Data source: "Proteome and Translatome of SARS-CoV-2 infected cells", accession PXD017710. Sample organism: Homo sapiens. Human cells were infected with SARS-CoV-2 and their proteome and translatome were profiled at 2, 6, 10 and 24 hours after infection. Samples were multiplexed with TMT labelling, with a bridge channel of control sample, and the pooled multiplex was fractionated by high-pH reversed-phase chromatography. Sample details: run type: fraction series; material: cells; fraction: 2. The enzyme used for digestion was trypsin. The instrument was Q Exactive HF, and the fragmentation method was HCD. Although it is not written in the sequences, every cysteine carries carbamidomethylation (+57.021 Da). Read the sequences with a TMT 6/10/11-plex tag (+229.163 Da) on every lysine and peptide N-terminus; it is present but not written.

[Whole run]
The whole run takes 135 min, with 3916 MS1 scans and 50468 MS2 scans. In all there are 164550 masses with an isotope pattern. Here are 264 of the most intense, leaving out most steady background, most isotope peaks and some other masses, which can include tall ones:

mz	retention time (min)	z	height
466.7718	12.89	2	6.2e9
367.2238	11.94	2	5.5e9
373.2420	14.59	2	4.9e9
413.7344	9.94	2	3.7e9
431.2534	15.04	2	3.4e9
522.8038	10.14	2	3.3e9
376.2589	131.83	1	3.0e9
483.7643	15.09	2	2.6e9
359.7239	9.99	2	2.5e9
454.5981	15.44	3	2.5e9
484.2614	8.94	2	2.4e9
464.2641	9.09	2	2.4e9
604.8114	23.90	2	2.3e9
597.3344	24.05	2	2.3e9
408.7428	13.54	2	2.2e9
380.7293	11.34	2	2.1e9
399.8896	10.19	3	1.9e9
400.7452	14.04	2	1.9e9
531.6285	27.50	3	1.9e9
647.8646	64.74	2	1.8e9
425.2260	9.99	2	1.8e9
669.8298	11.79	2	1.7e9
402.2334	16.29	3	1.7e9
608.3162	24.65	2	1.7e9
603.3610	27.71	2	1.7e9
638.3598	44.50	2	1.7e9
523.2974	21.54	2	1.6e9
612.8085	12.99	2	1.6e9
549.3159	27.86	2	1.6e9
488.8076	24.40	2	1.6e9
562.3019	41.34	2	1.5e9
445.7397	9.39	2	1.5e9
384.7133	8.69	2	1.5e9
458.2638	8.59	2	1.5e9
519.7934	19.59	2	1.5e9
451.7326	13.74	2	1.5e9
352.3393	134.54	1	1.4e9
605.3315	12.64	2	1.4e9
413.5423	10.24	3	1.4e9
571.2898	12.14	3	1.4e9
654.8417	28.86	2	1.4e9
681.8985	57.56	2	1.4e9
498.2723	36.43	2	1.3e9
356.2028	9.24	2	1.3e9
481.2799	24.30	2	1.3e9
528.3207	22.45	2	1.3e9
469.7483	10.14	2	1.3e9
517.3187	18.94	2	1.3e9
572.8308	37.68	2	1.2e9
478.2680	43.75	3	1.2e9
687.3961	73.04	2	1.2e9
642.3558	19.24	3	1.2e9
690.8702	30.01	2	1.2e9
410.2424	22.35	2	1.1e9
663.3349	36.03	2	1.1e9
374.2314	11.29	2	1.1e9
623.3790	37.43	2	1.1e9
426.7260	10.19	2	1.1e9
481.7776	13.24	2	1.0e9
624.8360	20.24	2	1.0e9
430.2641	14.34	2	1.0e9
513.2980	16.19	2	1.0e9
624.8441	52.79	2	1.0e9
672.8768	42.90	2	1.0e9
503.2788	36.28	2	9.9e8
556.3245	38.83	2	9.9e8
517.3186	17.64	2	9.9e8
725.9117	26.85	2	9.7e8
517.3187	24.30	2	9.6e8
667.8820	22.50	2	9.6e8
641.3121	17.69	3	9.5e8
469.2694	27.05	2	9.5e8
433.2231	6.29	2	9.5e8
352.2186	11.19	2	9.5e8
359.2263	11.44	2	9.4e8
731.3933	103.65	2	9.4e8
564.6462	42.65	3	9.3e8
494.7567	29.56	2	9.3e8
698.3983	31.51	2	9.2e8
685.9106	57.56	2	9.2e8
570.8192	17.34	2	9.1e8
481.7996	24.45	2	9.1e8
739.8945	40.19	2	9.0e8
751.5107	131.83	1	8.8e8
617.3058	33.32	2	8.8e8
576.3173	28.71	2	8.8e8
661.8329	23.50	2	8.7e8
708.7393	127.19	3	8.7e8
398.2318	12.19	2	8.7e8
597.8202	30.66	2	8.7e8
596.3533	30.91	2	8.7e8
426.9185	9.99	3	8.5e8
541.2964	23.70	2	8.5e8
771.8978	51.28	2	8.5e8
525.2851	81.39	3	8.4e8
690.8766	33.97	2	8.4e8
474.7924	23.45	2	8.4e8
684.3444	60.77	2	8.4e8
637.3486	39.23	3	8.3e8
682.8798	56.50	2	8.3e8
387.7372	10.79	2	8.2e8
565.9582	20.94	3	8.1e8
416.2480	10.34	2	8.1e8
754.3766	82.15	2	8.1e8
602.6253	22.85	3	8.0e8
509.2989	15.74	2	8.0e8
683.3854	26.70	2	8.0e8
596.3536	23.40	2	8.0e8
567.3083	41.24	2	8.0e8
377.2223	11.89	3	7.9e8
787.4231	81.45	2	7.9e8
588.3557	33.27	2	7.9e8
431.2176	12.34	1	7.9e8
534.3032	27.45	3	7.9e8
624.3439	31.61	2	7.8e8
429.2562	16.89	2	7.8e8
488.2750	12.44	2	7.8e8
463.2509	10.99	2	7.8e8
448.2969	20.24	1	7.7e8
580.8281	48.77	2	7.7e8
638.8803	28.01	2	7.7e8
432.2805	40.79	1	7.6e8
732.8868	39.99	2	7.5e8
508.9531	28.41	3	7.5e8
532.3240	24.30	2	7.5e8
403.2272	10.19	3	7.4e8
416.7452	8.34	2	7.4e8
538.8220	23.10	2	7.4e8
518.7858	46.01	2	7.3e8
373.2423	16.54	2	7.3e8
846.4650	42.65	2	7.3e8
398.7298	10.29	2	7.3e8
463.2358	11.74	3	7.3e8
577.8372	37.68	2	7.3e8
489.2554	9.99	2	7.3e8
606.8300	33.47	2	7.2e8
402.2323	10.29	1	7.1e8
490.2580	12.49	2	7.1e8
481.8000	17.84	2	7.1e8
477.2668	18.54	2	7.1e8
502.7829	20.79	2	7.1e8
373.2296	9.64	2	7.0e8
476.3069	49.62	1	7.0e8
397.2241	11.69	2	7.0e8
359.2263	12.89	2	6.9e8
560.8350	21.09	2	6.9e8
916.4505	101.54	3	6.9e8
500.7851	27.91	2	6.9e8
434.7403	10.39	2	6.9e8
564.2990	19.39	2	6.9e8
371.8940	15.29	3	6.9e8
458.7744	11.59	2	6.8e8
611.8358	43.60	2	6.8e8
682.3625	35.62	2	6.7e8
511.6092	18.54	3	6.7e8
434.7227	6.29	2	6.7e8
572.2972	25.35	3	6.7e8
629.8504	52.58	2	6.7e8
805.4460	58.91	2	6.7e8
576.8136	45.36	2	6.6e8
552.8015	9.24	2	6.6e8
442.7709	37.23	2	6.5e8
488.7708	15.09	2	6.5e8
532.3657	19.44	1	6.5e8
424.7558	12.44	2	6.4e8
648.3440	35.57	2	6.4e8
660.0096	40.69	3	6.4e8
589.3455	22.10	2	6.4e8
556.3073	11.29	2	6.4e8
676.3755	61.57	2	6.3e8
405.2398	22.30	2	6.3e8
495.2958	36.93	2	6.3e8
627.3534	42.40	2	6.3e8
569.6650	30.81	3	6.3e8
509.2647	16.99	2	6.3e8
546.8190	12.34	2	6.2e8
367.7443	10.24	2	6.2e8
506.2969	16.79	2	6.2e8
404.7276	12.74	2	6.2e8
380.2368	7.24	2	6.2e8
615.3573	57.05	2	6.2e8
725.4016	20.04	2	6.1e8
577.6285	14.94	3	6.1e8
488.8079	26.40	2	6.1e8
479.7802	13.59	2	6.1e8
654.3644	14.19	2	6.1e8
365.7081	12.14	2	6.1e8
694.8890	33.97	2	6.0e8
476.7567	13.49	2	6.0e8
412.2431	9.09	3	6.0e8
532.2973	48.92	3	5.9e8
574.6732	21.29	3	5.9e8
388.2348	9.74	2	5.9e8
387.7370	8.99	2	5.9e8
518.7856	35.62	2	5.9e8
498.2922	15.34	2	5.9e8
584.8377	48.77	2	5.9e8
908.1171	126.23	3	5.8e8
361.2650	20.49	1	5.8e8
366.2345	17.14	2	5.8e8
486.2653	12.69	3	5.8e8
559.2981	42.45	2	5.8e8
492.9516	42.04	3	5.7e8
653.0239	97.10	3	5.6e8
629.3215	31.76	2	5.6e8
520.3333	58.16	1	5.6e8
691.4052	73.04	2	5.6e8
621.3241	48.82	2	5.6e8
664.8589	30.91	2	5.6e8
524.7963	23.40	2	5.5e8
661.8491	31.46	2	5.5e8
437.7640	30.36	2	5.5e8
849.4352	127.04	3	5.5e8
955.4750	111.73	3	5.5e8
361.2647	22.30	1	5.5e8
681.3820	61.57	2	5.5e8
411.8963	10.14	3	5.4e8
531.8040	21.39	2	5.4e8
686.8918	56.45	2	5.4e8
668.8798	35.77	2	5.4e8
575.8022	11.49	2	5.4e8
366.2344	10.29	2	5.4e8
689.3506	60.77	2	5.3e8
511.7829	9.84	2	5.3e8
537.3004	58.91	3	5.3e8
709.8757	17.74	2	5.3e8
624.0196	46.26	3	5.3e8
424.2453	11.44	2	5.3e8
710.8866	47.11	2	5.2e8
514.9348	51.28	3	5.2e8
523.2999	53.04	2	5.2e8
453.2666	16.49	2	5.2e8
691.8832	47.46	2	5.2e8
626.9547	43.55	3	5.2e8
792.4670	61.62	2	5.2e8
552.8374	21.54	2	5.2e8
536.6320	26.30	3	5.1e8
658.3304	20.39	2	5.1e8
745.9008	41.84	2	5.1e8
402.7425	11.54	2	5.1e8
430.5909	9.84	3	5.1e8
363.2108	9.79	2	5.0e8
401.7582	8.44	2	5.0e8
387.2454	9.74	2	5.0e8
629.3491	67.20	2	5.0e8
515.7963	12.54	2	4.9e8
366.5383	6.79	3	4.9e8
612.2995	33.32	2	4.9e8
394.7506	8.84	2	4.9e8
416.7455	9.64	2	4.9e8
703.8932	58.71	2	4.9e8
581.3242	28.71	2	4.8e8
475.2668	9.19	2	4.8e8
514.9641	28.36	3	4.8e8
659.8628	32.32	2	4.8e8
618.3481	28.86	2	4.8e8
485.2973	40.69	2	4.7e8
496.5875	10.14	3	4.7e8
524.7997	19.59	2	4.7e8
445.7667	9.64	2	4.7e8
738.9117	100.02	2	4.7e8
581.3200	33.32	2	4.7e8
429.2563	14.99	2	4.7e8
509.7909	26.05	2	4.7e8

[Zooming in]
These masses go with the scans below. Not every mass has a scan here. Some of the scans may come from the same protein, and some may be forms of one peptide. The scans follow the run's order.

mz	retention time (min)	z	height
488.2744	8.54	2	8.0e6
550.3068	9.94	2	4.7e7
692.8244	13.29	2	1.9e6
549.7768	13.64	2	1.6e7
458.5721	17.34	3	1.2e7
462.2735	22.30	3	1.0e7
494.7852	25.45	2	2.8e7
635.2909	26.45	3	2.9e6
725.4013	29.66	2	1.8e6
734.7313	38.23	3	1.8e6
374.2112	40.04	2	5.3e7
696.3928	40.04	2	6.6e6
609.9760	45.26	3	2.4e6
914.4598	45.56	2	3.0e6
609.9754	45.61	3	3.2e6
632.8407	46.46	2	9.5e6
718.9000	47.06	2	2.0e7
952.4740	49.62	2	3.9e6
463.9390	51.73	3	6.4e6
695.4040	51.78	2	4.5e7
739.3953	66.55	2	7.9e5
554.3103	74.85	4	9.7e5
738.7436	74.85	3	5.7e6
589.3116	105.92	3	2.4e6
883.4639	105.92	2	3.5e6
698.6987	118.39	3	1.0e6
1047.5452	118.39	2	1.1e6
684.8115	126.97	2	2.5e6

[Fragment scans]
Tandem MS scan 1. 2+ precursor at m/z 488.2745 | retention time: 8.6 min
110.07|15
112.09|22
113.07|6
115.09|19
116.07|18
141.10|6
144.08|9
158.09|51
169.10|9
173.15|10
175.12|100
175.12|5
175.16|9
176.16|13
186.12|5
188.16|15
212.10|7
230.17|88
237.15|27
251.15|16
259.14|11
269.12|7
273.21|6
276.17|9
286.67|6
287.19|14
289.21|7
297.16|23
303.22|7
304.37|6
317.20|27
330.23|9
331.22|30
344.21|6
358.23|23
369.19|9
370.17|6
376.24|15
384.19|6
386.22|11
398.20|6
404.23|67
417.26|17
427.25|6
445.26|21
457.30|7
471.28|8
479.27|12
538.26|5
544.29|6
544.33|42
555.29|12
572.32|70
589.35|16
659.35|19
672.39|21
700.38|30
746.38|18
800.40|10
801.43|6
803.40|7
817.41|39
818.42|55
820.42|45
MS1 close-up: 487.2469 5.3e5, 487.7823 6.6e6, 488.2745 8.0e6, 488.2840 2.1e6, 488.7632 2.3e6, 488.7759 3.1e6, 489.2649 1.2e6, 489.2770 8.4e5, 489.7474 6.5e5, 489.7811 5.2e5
Rank 1: SSPAQTR
Estimated probability: 0.95
Fragment ions: 175.12 (y1+), 230.17 (intact tag), 572.32 (b4+), 404.23 (b2+), 158.09 (y1-NH3+), 544.33 (a4+), 700.38 (b5+), 317.20 (b1+), 297.16 (internal-PAQ), 112.09 (R-NH3 immonium), 672.39 (a5+), 659.35 (y6+), 376.24 (a2+), 555.29 (y5-NH3+), 479.27 (precursor-H2O++), 259.14 (y2-NH3+), 386.22 (b2-H2O+), 276.17 (y2+), 289.21 (a1+), 384.19 (internal-SPAQ), 801.43 (b6+), 398.20 (internal-PAQT)

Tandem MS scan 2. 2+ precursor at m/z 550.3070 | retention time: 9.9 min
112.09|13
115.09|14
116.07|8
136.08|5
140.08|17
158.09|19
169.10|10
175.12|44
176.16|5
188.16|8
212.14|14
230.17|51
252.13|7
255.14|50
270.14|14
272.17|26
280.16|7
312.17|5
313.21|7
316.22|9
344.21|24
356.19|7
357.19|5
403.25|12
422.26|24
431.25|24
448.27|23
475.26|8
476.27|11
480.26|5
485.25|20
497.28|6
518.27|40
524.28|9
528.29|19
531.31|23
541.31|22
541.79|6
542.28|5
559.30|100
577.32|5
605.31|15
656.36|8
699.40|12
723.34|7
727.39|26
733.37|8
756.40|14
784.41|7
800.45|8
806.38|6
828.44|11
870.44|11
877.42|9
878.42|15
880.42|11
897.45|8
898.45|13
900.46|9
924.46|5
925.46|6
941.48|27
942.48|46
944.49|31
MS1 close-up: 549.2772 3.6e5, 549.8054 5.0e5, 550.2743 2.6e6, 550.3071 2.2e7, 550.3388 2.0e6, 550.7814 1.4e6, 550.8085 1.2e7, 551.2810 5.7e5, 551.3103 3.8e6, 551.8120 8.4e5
Rank 1: NSQPATPR
Estimated probability: 0.99
Fragment ions: 559.30 (b3+), 230.17 (intact tag), 255.14 (y2-NH3+), 175.12 (y1+), 272.17 (y2+), 727.39 (b5+), 344.21 (b1+), 431.25 (b2+), 531.31 (a3+), 541.31 (y5+), 158.09 (y1-NH3+), 756.40 (y7+), 270.14 (internal-PAT), 112.09 (R-NH3 immonium), 699.40 (a5+), 403.25 (a2+), 828.44 (b6+), 169.10 (internal-PA), 316.22 (a1+), 524.28 (y5-NH3+), 800.45 (a6+), 656.36 (b4+), 356.19 (y3-NH3+), 252.13 (internal-PAT-H2O), 541.79 (precursor-NH3++), 542.28 (b3-NH3+)

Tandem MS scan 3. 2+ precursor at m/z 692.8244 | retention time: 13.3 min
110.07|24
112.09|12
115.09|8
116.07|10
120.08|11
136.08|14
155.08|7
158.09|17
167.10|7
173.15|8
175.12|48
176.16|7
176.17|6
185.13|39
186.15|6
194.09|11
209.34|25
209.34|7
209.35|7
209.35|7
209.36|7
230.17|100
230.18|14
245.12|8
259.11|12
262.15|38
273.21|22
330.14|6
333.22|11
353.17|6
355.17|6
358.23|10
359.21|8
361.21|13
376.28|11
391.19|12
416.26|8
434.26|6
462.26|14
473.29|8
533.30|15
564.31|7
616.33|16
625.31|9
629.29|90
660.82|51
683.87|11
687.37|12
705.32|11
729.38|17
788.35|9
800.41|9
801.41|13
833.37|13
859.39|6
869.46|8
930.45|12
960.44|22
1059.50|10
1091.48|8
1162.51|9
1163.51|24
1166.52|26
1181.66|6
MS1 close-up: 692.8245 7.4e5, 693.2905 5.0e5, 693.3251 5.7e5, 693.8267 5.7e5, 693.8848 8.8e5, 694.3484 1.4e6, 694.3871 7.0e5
Rank 1: MTAM(+15.99)ANEESR
Estimated probability: 0.99
Fragment ions: 230.17 (intact tag), 660.82 (precursor-CH4SO++), 175.12 (y1+), 262.15 (y2+), 960.44 (y9-CH4SO+), 158.09 (y1-NH3+), 616.33 (b4-CH4SO+), 533.30 (b3+), 462.26 (b2+), 801.41 (b6-CH4SO+), 361.21 (b1+), 112.09 (R-NH3 immonium), 391.19 (y3+), 930.45 (b7-CH4SO+), 687.37 (b5-CH4SO+), 333.22 (a1+), 705.32 (y6+), 1059.50 (b8-CH4SO+), 788.35 (y7-CH4SO+), 245.12 (y2-NH3+), 434.26 (a2+), 859.39 (y8-CH4SO+)

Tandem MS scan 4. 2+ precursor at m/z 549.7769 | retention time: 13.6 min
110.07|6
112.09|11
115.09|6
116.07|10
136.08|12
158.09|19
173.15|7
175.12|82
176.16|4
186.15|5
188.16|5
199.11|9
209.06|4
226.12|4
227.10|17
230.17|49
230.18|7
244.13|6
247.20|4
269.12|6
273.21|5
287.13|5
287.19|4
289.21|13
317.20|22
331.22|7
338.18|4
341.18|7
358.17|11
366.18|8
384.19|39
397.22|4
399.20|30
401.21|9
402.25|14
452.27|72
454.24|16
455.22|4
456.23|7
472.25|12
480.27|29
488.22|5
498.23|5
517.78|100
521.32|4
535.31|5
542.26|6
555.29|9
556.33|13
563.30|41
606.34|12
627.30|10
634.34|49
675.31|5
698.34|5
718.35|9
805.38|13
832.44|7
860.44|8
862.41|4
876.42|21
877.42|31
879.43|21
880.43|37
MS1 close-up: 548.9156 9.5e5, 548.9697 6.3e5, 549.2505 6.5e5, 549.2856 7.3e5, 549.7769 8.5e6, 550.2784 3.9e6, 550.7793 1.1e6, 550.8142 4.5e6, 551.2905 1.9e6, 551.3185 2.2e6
Rank 1: SYM(+15.99)APER
Estimated probability: 0.95
Fragment ions: 517.78 (precursor-CH4SO++), 175.12 (y1+), 452.27 (a2+), 230.17 (intact tag), 634.34 (b4-CH4SO+), 563.30 (b3-CH4SO+), 384.19 (y3-NH3+), 480.27 (b2+), 317.20 (b1+), 158.09 (y1-NH3+), 454.24 (y4-H2O+), 289.21 (a1+), 136.08 (Y immonium), 472.25 (y4+), 112.09 (R-NH3 immonium), 627.30 (b3+), 401.21 (y3+), 718.35 (y6-CH4SO+), 555.29 (y5-CH4SO+), 860.44 (b6-CH4SO+), 698.34 (b4+), 287.13 (y2-NH3+), 455.22 (y4-NH3+)

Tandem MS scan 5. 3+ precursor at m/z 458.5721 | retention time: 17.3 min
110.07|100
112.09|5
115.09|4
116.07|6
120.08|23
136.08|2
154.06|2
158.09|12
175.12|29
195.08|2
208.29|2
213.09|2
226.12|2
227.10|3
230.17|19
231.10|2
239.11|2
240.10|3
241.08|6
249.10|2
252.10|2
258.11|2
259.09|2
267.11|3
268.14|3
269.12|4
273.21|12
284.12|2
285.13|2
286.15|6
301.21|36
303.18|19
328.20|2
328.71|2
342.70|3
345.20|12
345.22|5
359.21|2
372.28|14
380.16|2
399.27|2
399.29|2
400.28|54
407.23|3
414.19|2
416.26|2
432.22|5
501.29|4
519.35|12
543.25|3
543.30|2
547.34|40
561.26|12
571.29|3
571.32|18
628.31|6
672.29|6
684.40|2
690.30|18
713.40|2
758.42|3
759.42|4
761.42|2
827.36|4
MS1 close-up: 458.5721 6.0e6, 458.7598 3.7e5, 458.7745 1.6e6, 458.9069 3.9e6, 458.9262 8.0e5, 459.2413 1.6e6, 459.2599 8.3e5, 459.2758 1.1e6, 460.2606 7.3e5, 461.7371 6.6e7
Rank 1: AVFHEEEQR
Estimated probability: 0.99
Fragment ions: 110.07 (H immonium), 400.28 (b2+), 547.34 (b3+), 301.21 (b1+), 175.12 (y1+), 120.08 (F immonium), 303.18 (y2+), 230.17 (intact tag), 690.30 (y5+), 372.28 (a2+), 519.35 (a3+), 273.21 (a1+), 561.26 (y4+), 158.09 (y1-NH3+), 286.15 (y2-NH3+), 241.08 (internal-EE-H2O), 672.29 (y5-H2O+), 432.22 (y3+), 112.09 (R-NH3 immonium), 827.36 (y6+), 342.70 (b4++), 267.11 (internal-HE), 543.25 (y4-H2O+), 240.10 (internal-EQ-H2O), 407.23 (b5++), 285.13 (internal-FH), 259.09 (internal-EE), 249.10 (internal-HE-H2O), 414.19 (y6++), 258.11 (internal-EQ), 231.10 (internal-EE-CO), 239.11 (internal-HE-CO), 684.40 (b4+)

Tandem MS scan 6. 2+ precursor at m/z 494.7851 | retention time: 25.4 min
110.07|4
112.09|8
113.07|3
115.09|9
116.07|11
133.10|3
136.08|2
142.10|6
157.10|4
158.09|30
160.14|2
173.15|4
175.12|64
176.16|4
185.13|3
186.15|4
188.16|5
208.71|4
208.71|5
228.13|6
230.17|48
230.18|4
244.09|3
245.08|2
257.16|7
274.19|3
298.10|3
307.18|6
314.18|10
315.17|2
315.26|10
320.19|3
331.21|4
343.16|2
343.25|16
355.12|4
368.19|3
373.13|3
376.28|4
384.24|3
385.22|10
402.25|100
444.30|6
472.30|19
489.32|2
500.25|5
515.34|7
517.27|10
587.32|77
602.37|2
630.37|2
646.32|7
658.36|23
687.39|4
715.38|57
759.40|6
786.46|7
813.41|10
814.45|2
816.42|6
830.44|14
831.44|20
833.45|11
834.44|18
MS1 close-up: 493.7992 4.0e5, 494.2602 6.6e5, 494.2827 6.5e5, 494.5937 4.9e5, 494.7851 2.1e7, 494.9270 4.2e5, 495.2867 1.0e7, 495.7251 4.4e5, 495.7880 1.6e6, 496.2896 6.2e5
Rank 1: LEDAGVR
Estimated probability: 0.99
Fragment ions: 402.25 (y4+), 587.32 (b3+), 175.12 (y1+), 715.38 (b5+), 230.17 (intact tag), 158.09 (y1-NH3+), 658.36 (b4+), 472.30 (b2+), 343.25 (b1+), 315.26 (a1+), 517.27 (y5+), 314.18 (y3-NH3+), 385.22 (y4-NH3+), 112.09 (R-NH3 immonium), 257.16 (y2-NH3+), 786.46 (a6+), 646.32 (y6+), 228.13 (internal-AGV), 444.30 (a2+), 500.25 (y5-NH3+), 687.39 (a5+), 157.10 (internal-GV), 331.21 (y3+), 244.09 (internal-DAG), 384.24 (y4-H2O+), 373.13 (internal-EDAG), 274.19 (y2+), 343.16 (internal-DAGV), 245.08 (internal-ED), 814.45 (b6+), 630.37 (a4+)

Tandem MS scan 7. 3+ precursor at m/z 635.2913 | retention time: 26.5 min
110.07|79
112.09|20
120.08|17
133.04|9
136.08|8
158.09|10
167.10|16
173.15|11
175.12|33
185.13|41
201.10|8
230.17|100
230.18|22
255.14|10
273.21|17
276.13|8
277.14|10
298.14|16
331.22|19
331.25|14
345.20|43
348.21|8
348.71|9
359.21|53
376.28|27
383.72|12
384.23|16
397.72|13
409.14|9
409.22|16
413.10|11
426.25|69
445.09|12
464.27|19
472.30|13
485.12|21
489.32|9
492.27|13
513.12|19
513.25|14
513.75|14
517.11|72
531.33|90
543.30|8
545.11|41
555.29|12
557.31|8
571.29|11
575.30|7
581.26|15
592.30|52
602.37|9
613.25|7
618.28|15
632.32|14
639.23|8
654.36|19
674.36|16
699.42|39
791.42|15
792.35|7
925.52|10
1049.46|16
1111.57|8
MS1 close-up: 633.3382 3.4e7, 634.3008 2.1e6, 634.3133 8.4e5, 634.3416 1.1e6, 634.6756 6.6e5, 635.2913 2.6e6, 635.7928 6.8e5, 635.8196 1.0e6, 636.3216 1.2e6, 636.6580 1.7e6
Rank 1: DFM(+15.99)GCQEHVEPGPR
Estimated probability: 0.99
Fragment ions: 230.17 (intact tag), 110.07 (H immonium), 426.25 (y4+), 345.20 (b1+), 175.12 (y1+), 112.09 (R-NH3 immonium), 464.27 (a2+), 654.36 (y6+), 120.08 (F immonium), 409.22 (y4-NH3+), 1049.46 (b7-CH4SO+), 791.42 (y7+), 632.32 (b4-CH4SO+), 492.27 (b2+), 555.29 (y5+), 158.09 (y1-NH3+), 255.14 (y2-NH3+), 133.04 (C(cam) immonium), 575.30 (b3-CH4SO+), 792.35 (b5-CH4SO+)

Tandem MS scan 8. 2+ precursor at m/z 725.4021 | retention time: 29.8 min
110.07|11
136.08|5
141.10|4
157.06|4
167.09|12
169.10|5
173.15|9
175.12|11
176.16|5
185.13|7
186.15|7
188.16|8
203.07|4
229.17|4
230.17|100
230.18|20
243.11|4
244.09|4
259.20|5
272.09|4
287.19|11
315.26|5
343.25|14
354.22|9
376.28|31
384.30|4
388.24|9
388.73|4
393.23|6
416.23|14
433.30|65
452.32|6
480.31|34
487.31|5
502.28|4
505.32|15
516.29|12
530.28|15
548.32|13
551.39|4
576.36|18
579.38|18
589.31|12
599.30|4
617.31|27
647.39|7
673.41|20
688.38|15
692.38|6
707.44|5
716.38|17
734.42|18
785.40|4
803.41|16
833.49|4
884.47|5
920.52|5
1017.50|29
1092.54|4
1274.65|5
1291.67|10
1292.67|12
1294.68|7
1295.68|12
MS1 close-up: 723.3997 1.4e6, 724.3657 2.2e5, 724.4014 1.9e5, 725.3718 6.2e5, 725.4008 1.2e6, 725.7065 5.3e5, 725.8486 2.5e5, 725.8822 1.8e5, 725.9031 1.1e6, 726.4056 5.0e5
Rank 1: GENSVSVDGK
Estimated probability: 0.99
Fragment ions: 230.17 (intact tag), 433.30 (y2+), 376.28 (y1+), 1017.50 (b8+), 617.31 (b4+), 734.42 (y5+), 716.38 (b5+), 803.41 (b6+), 530.28 (b3+), 688.38 (a5+), 416.23 (b2+), 548.32 (y3+), 589.31 (a4+), 287.19 (b1+), 388.24 (a2+), 647.39 (y4+), 920.52 (y7+), 259.20 (a1+), 884.47 (b7-H2O+), 785.40 (b6-H2O+), 599.30 (b4-H2O+), 502.28 (a3+), 833.49 (y6+)

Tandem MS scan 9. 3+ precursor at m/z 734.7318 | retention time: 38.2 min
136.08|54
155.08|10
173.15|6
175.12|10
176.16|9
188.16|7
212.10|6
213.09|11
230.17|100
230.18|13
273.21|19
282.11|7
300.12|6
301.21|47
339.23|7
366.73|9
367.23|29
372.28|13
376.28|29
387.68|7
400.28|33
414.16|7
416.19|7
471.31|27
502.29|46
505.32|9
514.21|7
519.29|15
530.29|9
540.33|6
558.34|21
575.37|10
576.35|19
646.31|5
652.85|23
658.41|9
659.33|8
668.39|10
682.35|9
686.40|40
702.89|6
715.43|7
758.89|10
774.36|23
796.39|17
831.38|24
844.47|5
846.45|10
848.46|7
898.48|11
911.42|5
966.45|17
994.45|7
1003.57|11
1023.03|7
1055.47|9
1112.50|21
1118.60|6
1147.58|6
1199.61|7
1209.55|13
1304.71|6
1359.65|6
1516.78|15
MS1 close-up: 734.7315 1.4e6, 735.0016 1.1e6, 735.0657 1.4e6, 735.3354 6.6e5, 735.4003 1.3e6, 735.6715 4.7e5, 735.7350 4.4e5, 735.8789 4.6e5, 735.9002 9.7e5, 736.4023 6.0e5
Rank 1: AVASQPDSVDAAERAEK
Estimated probability: 0.99
Fragment ions: 230.17 (intact tag), 301.21 (b1+), 502.29 (y7++), 686.40 (b5+), 400.28 (b2+), 376.28 (y1+), 471.31 (b3+), 652.85 (y10++), 558.34 (b4+), 273.21 (a1+), 576.35 (y3+), 1516.78 (y12+), 372.28 (a2+), 898.48 (b7+), 1003.57 (y7+), 213.09 (internal-PD), 758.89 (y12++), 668.39 (b5-H2O+), 366.73 (y4++), 658.41 (a5+), 505.32 (y2+), 514.21 (internal-PDSVD), 282.11 (internal-PDS-H2O), 1199.61 (b10+), 715.43 (y4-NH3+), 1304.71 (y10+), 300.12 (internal-PDS), 540.33 (b4-H2O+), 1118.60 (y8+), 844.47 (y5-NH3+)

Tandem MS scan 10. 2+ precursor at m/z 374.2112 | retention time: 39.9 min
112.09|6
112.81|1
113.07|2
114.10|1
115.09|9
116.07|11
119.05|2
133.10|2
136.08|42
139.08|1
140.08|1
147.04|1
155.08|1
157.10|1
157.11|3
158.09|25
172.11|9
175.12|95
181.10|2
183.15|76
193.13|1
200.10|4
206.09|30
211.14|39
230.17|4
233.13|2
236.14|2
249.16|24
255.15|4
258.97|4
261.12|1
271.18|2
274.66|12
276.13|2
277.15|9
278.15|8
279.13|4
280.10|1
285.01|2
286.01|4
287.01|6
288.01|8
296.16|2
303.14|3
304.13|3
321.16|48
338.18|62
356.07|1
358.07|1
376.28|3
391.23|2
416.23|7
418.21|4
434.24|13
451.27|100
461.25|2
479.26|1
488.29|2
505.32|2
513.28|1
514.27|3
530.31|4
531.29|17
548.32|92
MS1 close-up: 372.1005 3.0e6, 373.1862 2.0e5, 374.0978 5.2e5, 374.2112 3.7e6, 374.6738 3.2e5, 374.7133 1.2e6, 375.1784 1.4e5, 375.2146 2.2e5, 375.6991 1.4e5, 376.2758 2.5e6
Rank 1: no peptide assigned

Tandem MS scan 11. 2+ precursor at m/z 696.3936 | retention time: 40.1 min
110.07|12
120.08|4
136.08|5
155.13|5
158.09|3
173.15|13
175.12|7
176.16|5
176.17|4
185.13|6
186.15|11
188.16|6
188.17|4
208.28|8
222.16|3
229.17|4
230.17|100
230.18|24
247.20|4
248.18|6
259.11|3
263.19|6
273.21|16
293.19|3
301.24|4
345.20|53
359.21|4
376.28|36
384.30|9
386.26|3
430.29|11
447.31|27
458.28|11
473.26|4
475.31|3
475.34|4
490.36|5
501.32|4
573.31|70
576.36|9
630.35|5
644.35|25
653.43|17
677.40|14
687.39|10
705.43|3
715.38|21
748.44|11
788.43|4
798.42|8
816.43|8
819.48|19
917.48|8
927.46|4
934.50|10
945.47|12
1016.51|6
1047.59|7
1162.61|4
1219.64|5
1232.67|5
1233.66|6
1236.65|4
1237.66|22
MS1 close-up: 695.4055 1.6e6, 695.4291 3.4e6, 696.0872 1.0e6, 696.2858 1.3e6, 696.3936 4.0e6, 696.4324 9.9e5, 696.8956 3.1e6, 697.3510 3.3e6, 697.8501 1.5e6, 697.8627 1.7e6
Rank 1: DIDAATEAK
Estimated probability: 0.99
Fragment ions: 230.17 (intact tag), 573.31 (b3+), 345.20 (b1+), 376.28 (y1+), 447.31 (y2+), 644.35 (b4+), 715.38 (b5+), 819.48 (y6+), 677.40 (y4+), 945.47 (b7+), 458.28 (b2+), 430.29 (a2+), 748.44 (y5+), 687.39 (precursor-H2O++), 934.50 (y7+), 576.36 (y3+), 816.43 (b6+), 917.48 (y7-NH3+), 798.42 (b6-H2O+), 1047.59 (y8+), 1016.51 (b8+), 788.43 (a6+), 927.46 (b7-H2O+)

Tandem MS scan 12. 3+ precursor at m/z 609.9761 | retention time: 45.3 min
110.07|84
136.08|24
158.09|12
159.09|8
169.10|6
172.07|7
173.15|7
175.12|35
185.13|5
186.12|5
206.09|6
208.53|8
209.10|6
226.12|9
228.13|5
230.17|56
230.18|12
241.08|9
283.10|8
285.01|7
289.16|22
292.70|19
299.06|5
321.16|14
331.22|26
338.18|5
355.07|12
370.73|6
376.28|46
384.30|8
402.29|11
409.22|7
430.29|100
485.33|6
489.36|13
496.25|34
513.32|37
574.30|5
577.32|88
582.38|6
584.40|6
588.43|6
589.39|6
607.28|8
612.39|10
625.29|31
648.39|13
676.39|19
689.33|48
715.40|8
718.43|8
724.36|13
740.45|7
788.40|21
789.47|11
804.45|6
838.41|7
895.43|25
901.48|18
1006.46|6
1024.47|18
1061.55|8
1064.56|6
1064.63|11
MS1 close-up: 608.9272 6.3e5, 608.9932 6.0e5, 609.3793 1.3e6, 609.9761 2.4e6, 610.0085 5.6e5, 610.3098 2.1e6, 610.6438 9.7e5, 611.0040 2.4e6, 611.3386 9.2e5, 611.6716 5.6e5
Rank 1: TVM(+15.99)VQEGNVESAYR
Estimated probability: 0.99
Fragment ions: 430.29 (b2+), 577.32 (b3+), 230.17 (intact tag), 513.32 (b3-CH4SO+), 175.12 (y1+), 496.25 (y4+), 625.29 (y5+), 331.22 (b1+), 895.43 (y8+), 136.08 (Y immonium), 676.39 (b4+), 1024.47 (y9+), 321.16 (y2-NH3+), 648.39 (a4+), 724.36 (y6+), 158.09 (y1-NH3+), 402.29 (a2+), 612.39 (b4-CH4SO+), 607.28 (y5-H2O+), 172.07 (internal-GN), 740.45 (b5-CH4SO+), 838.41 (y7+), 409.22 (y3+), 804.45 (b5+), 1006.46 (y9-H2O+), 338.18 (y2+), 228.13 (internal-VQ)

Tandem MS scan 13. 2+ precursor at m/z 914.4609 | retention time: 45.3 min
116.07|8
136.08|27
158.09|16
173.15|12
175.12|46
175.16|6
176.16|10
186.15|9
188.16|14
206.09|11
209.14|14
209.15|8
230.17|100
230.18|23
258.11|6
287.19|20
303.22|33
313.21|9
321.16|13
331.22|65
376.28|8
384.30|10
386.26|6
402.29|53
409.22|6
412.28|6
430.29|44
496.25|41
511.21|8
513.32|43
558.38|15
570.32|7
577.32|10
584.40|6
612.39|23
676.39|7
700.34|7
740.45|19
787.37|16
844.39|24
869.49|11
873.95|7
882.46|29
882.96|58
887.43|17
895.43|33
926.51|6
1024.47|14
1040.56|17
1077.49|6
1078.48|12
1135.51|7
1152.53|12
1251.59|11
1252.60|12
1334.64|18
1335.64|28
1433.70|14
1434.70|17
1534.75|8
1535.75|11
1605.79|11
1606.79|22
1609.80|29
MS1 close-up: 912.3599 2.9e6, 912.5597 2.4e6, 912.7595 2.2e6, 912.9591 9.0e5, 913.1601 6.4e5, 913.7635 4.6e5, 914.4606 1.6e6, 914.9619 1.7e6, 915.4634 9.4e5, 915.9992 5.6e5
Same neutral mass as scan 12, in a different charge state and at about the same time. Recurring here: scan 12's b2+, b3+, b4+, y1+, y3+, y4+, y8+ and y9+.
Rank 1: TVM(+15.99)VQEGNVESAYR
Estimated probability: 0.99
Fragment ions: 230.17 (intact tag), 331.22 (b1+), 882.96 (precursor-CH4SO++ iso1), 402.29 (a2+), 175.12 (y1+), 430.29 (b2+), 513.32 (b3-CH4SO+), 496.25 (y4+), 303.22 (a1+), 895.43 (y8+), 882.46 (precursor-CH4SO++), 1335.64 (y12-CH4SO+ iso1), 136.08 (Y immonium), 612.39 (b4-CH4SO+), 740.45 (b5-CH4SO+), 1334.64 (y12-CH4SO+), 1040.56 (b8-CH4SO+), 1434.70 (y13-CH4SO+ iso1), 158.09 (y1-NH3+), 1024.47 (y9+), 1433.70 (y13-CH4SO+), 321.16 (y2-NH3+), 1252.60 (y11+ iso1), 1152.53 (y10+), 869.49 (b6-CH4SO+), 1251.59 (y11+), 577.32 (b3+), 676.39 (b4+), 1135.51 (y10-NH3+), 926.51 (b7-CH4SO+), 409.22 (y3+), 412.28 (b2-H2O+)

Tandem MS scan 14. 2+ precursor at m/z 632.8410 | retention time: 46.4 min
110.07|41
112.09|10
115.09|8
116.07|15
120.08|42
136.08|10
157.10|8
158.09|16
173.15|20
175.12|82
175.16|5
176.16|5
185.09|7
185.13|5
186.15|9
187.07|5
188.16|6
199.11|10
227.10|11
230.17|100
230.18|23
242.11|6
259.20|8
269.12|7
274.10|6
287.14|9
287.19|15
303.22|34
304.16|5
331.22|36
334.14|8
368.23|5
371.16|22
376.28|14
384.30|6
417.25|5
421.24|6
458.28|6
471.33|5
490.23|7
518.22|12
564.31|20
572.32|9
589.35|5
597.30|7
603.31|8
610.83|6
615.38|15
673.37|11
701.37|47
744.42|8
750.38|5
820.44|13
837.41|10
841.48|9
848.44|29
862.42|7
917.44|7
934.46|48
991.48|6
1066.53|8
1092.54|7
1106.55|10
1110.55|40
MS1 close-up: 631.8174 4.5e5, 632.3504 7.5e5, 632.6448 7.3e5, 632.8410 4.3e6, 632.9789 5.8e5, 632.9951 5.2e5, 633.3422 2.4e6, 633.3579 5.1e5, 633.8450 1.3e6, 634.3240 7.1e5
Rank 1: TPSGEFLER
Estimated probability: 0.99
Fragment ions: 230.17 (intact tag), 175.12 (y1+), 934.46 (y8+), 701.37 (b5+), 120.08 (F immonium), 331.22 (b1+), 303.22 (a1+), 848.44 (b6+), 371.16 (internal-PSGE), 564.31 (y4+), 158.09 (y1-NH3+), 820.44 (a6+), 518.22 (internal-PSGEF), 673.37 (a5+), 837.41 (y7+), 112.09 (R-NH3 immonium), 572.32 (b4+), 287.14 (y2-NH3+), 334.14 (internal-GEF), 157.10 (internal-PS-CO), 917.44 (y8-NH3+), 185.09 (internal-PS), 274.10 (internal-SGE), 242.11 (internal-PSG), 304.16 (y2+), 187.07 (internal-GE), 750.38 (y6+), 417.25 (y3+)

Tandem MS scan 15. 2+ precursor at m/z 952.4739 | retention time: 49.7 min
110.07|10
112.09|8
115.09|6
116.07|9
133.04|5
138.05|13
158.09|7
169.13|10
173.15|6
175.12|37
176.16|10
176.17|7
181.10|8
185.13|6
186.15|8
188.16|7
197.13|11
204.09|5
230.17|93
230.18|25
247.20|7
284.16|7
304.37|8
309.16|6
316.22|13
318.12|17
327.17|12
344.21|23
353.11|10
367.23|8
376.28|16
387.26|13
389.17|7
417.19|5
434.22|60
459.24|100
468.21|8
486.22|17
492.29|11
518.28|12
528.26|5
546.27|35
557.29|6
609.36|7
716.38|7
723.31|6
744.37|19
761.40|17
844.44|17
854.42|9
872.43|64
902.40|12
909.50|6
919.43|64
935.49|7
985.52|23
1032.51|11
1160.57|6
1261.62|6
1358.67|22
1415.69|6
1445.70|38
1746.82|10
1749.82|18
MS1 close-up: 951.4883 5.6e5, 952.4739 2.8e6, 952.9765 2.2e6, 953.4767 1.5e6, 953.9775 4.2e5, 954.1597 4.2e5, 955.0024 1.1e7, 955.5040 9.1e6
Rank 1: NDSPTQIPVSSDVCR
Estimated probability: 0.99
Fragment ions: 459.24 (b2+), 230.17 (intact tag), 919.43 (y8+), 872.43 (b6+), 434.22 (y3+), 1445.70 (y13+), 175.12 (y1+), 546.27 (b3+), 985.52 (b7+), 344.21 (b1+), 1358.67 (y12+), 744.37 (b5+), 318.12 (y2-NH3+), 486.22 (internal-PVSSD), 844.44 (a6+), 316.22 (a1+), 902.40 (y8-NH3+), 518.28 (a3+), 327.17 (internal-PTQ), 197.13 (internal-PV), 1032.51 (y9+), 169.13 (internal-PV-CO), 854.42 (b6-H2O+), 112.09 (R-NH3 immonium), 158.09 (y1-NH3+), 389.17 (internal-VSSD), 284.16 (internal-PVS), 716.38 (a5+), 309.16 (internal-PTQ-H2O), 723.31 (y6+), 1160.57 (y10+), 1261.62 (y11+), 417.19 (y3-NH3+), 528.26 (b3-H2O+), 133.04 (C(cam) immonium)

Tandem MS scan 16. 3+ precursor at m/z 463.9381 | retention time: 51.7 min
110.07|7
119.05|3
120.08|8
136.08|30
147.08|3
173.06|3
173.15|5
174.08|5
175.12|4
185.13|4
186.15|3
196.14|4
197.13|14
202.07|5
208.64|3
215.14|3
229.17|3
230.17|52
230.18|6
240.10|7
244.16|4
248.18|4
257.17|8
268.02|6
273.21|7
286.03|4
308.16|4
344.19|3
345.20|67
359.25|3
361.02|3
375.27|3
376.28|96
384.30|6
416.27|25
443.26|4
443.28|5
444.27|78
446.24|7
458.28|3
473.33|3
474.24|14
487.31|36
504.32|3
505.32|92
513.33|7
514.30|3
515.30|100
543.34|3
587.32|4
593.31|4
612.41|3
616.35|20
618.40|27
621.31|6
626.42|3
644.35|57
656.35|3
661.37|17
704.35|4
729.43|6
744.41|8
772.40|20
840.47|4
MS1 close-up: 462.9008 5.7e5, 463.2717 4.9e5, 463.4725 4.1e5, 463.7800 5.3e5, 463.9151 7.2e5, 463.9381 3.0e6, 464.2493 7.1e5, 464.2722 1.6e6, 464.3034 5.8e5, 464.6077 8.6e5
Rank 1: DVAEQLEK
Estimated probability: 0.99
Fragment ions: 515.30 (b3+), 376.28 (y1+), 505.32 (y2+), 444.27 (b2+), 345.20 (b1+), 644.35 (b4+), 230.17 (intact tag), 487.31 (a3+), 618.40 (y3+), 416.27 (a2+), 772.40 (b5+), 616.35 (a4+), 744.41 (a5+), 729.43 (y4-NH3+), 244.16 (y2-H2O++), 359.25 (y1-NH3+), 514.30 (y7-H2O++)

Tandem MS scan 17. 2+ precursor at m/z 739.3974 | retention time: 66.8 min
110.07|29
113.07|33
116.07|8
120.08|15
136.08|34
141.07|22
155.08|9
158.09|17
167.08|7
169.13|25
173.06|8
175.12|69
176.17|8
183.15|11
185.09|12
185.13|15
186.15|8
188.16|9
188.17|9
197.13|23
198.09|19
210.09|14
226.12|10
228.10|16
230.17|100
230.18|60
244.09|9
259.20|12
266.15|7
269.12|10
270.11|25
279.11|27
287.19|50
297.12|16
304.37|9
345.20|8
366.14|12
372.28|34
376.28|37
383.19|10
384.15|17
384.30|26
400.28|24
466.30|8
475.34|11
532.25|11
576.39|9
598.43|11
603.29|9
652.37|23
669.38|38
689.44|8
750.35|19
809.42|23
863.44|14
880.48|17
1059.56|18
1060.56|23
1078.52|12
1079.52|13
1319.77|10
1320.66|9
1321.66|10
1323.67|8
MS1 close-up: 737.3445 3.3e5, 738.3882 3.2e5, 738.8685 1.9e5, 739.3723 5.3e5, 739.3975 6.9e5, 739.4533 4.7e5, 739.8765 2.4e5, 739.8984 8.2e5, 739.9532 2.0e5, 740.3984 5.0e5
Rank 1: GLPGDISAAYER
Estimated probability: 0.90
Fragment ions: 230.17 (intact tag), 175.12 (y1+), 287.19 (b1+), 669.38 (b5+), 136.08 (Y immonium), 372.28 (a2+), 270.11 (internal-PGD), 400.28 (b2+), 809.42 (y7+), 158.09 (y1-NH3+), 1079.52 (y10+ iso1), 1078.52 (y10+), 259.20 (a1+), 383.19 (internal-LPGD)

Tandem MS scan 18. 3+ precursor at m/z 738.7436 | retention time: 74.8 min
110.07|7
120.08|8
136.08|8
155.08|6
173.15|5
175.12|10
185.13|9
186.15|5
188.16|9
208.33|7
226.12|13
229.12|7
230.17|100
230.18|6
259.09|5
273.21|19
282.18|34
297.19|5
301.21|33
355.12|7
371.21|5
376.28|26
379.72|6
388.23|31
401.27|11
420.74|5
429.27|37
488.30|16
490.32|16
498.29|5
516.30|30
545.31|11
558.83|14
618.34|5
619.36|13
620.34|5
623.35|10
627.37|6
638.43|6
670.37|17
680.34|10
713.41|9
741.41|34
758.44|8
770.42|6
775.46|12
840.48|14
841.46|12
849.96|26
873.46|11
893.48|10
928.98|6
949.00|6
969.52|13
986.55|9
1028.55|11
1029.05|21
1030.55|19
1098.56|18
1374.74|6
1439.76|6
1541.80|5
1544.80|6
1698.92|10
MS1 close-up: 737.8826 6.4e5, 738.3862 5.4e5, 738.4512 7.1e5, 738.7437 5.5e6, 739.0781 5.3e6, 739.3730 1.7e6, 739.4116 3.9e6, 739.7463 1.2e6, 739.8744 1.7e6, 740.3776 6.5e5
Rank 1: AQSPGAVEEILDRENK
Estimated probability: 0.99
Fragment ions: 230.17 (intact tag), 429.27 (b2+), 741.41 (b6+), 301.21 (b1+), 388.23 (y4++), 516.30 (b3+), 376.28 (y1+), 849.96 (y13++), 273.21 (a1+), 1098.56 (b9+), 670.37 (b5+), 490.32 (y2+), 488.30 (a3+), 558.83 (y7++), 840.48 (b7+), 969.52 (b8+), 226.12 (internal-PGA), 619.36 (y3+), 841.46 (y13-NH3++), 775.46 (y4+), 401.27 (a2+), 873.46 (y5-NH3+), 623.35 (y8++), 893.48 (y14++), 1698.92 (y13+), 713.41 (a6+), 986.55 (y6-NH3+), 758.44 (y4-NH3+), 229.12 (internal-VE), 379.72 (y4-NH3++), 1439.76 (b12+), 155.08 (internal-PG), 1374.74 (y9+), 949.00 (y15-NH3++), 259.09 (internal-EE), 498.29 (b3-H2O+)

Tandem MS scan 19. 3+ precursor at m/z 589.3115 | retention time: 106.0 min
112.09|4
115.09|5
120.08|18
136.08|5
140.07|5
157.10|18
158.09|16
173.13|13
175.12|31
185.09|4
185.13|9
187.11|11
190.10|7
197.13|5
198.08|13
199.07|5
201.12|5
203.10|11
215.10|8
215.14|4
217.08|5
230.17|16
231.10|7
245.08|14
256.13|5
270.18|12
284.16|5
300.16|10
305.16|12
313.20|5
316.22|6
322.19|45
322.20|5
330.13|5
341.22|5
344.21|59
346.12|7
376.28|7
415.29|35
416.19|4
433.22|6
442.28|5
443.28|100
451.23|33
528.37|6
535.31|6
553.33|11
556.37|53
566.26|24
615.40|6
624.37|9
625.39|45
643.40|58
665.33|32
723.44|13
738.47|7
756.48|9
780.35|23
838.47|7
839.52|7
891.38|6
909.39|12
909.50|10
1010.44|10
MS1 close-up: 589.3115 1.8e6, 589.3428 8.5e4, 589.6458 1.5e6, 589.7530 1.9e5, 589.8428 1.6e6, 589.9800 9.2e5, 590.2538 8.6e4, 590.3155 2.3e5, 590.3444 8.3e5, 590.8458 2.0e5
Rank 1: NVISLTEDVDEFR
Estimated probability: 0.99
Fragment ions: 443.28 (b2+), 344.21 (b1+), 643.40 (b4+), 556.37 (b3+), 625.39 (b4-H2O+), 322.19 (y2+), 415.29 (a2+), 451.23 (y3+), 665.33 (y5+), 175.12 (y1+), 566.26 (y4+), 780.35 (y6+), 120.08 (F immonium), 230.17 (intact tag), 158.09 (y1-NH3+), 245.08 (internal-ED), 173.13 (internal-IS-CO), 305.16 (y2-NH3+), 909.39 (y7+), 187.11 (internal-DV-CO), 203.10 (internal-TE-CO), 1010.44 (y8+), 756.48 (b5+), 215.10 (internal-DV), 738.47 (b5-H2O+), 346.12 (internal-TED), 231.10 (internal-TE), 839.52 (b6-H2O+), 433.22 (y3-H2O+), 528.37 (a3+), 316.22 (a1+), 615.40 (a4+), 891.38 (y7-H2O+), 217.08 (internal-ED-CO), 197.13 (internal-LT-H2O), 330.13 (internal-DVD), 201.12 (internal-IS), 215.14 (internal-LT), 112.09 (R-NH3 immonium)

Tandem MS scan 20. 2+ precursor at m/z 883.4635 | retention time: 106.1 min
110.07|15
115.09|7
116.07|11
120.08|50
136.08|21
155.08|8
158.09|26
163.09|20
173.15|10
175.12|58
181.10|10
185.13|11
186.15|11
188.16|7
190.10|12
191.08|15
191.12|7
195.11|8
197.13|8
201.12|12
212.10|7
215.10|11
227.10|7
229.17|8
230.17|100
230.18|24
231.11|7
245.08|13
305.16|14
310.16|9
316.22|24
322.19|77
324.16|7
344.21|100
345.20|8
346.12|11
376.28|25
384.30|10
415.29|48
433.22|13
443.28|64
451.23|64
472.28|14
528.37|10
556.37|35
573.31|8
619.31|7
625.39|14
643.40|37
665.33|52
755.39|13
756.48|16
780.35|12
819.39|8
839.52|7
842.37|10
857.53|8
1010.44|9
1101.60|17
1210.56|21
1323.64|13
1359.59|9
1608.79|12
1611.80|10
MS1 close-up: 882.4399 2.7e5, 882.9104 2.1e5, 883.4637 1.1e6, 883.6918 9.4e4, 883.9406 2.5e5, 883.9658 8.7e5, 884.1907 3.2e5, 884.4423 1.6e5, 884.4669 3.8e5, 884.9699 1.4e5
Same neutral mass as scan 19, at another charge and at about the same time. Recurring here: that scan's b4+, b5+, y1+, y2+, y3+, y5+, y6+ and y8+.
Rank 1: NVISLTEDVDEFR
Estimated probability: 0.99
Fragment ions: 230.17 (intact tag), 344.21 (b1+), 322.19 (y2+), 451.23 (y3+), 443.28 (b2+), 175.12 (y1+), 665.33 (y5+), 120.08 (F immonium), 415.29 (a2+), 643.40 (b4+), 556.37 (b3+), 158.09 (y1-NH3+), 316.22 (a1+), 1210.56 (y10+), 1101.60 (b8+), 756.48 (b5+), 625.39 (b4-H2O+), 305.16 (y2-NH3+), 433.22 (y3-H2O+), 245.08 (internal-ED), 1323.64 (y11+), 780.35 (y6+), 201.12 (internal-IS), 346.12 (internal-TED), 215.10 (internal-DV), 528.37 (a3+), 1010.44 (y8+), 857.53 (b6+), 839.52 (b6-H2O+)

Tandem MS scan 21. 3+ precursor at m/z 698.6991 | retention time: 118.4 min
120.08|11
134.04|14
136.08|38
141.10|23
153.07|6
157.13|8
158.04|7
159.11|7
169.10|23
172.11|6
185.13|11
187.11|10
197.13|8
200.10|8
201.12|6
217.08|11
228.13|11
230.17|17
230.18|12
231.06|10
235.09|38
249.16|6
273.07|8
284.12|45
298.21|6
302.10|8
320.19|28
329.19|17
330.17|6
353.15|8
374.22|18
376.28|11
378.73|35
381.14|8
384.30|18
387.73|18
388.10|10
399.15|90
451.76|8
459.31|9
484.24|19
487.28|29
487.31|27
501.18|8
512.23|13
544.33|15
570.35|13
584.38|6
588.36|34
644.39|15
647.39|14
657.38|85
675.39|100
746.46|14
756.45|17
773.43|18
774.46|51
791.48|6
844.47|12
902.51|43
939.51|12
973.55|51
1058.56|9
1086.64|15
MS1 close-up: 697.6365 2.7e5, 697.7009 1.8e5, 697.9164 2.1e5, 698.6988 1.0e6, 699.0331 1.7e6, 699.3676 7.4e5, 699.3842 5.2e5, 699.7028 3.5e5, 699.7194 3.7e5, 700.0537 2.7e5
Rank 1: GSITSVQAIYVPADDLTD
Estimated probability: 0.99
Fragment ions: 675.39 (b5+), 399.15 (internal-PADD), 657.38 (b5-H2O+), 973.55 (b8+), 774.46 (b6+), 284.12 (internal-PAD), 902.51 (b7+), 136.08 (Y immonium), 235.09 (y2+), 588.36 (b4+), 487.31 (b3+), 169.10 (internal-PA), 141.10 (internal-PA-CO), 374.22 (b2+), 756.45 (b6-H2O+), 230.17 (intact tag), 1086.64 (b9+), 134.04 (y1+), 647.39 (a5+), 746.46 (a6+), 570.35 (b4-H2O+), 512.23 (internal-PADDL), 228.13 (internal-VQ), 185.13 (internal-AI), 217.08 (y2-H2O+), 187.11 (internal-SV), 231.06 (internal-DD), 459.31 (a3+), 200.10 (internal-QA), 302.10 (internal-ADD), 157.13 (internal-AI-CO), 197.13 (internal-VP), 159.11 (internal-SV-CO), 201.12 (internal-SI), 330.17 (y3-H2O+), 172.11 (internal-QA-CO)

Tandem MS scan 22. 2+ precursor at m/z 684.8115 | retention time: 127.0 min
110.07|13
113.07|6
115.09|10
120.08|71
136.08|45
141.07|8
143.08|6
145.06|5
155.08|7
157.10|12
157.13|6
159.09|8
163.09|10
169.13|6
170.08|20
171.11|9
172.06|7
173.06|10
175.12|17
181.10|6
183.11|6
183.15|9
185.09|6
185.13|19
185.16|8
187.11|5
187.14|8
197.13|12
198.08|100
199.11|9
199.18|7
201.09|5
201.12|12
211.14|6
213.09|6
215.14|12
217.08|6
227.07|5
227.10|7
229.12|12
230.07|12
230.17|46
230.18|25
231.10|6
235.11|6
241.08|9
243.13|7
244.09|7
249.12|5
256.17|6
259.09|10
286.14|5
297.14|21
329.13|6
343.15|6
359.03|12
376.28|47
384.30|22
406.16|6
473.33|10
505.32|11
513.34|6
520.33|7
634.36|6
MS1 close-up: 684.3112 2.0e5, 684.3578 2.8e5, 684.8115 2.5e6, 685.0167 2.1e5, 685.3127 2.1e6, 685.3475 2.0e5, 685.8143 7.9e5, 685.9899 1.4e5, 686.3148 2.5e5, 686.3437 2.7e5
Rank 1: unidentified

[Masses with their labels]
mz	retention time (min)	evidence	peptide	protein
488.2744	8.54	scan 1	SSPAQTR	FAF1 (or a close relative)
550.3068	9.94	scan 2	NSQPATPR	CYP27A1
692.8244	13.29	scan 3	MTAM(+15.99)ANEESR	CCDC93
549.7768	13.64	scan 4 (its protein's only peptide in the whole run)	SYM(+15.99)APER	MAP2K2 (rests on one peptide)
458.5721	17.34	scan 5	AVFHEEEQR	AP3D1
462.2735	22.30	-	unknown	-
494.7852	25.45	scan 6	LEDAGVR	RNH1
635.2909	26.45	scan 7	DFM(+15.99)GCQEHVEPGPR	MMP15
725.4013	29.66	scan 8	GENSVSVDGK	AP3D1
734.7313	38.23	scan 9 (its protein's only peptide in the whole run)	AVASQPDSVDAAERAEK	PANK4 (rests on one peptide)
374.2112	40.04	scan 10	unknown	-
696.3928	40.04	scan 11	DIDAATEAK	OSBPL9
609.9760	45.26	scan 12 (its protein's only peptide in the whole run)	TVM(+15.99)VQEGNVESAYR	MRPS21 (rests on one peptide)
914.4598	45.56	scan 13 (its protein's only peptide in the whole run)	TVM(+15.99)VQEGNVESAYR	MRPS21 (rests on one peptide)
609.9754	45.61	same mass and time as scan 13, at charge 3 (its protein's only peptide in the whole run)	TVM(+15.99)VQEGNVESAYR	MRPS21 (rests on one peptide)
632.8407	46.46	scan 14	TPSGEFLER	FAF1
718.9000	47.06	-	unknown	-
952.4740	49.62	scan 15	NDSPTQIPVSSDVCR	TBC1D15
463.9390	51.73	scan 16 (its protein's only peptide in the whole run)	DVAEQLEK	DPM1 (rests on one peptide)
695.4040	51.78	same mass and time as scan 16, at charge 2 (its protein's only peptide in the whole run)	DVAEQLEK	DPM1 (rests on one peptide)
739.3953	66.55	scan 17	GLPGDISAAYER	MMP15
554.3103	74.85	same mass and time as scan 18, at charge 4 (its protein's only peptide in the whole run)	AQSPGAVEEILDRENK	BET1L (rests on one peptide)
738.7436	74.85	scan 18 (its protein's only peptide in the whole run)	AQSPGAVEEILDRENK	BET1L (rests on one peptide)
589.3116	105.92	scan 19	NVISLTEDVDEFR	ITGB4
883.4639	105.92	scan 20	NVISLTEDVDEFR	ITGB4
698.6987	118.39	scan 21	GSITSVQAIYVPADDLTD	ATP5F1B
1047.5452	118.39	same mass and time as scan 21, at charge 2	GSITSVQAIYVPADDLTD	ATP5F1B
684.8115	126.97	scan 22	unknown	-

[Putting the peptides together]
- Scans 1 and 14: 2 peptides of FAS-associated factor 1 (FAF1, Q9UNN5). These scans cover residues 269-275 and 580-588 of its 650 residues. 1 of the peptides could also come from a close relative.
- Scans 5 and 8: 2 peptides of AP-3 complex subunit delta-1 (AP3D1, O14617). These scans cover residues 643-651 and 1123-1132 of its 1153 residues.
- Scans 7 and 17: 2 peptides of Matrix metalloproteinase-15 (MMP15, P51511). These scans cover residues 414-425 and 555-568 of its 669 residues.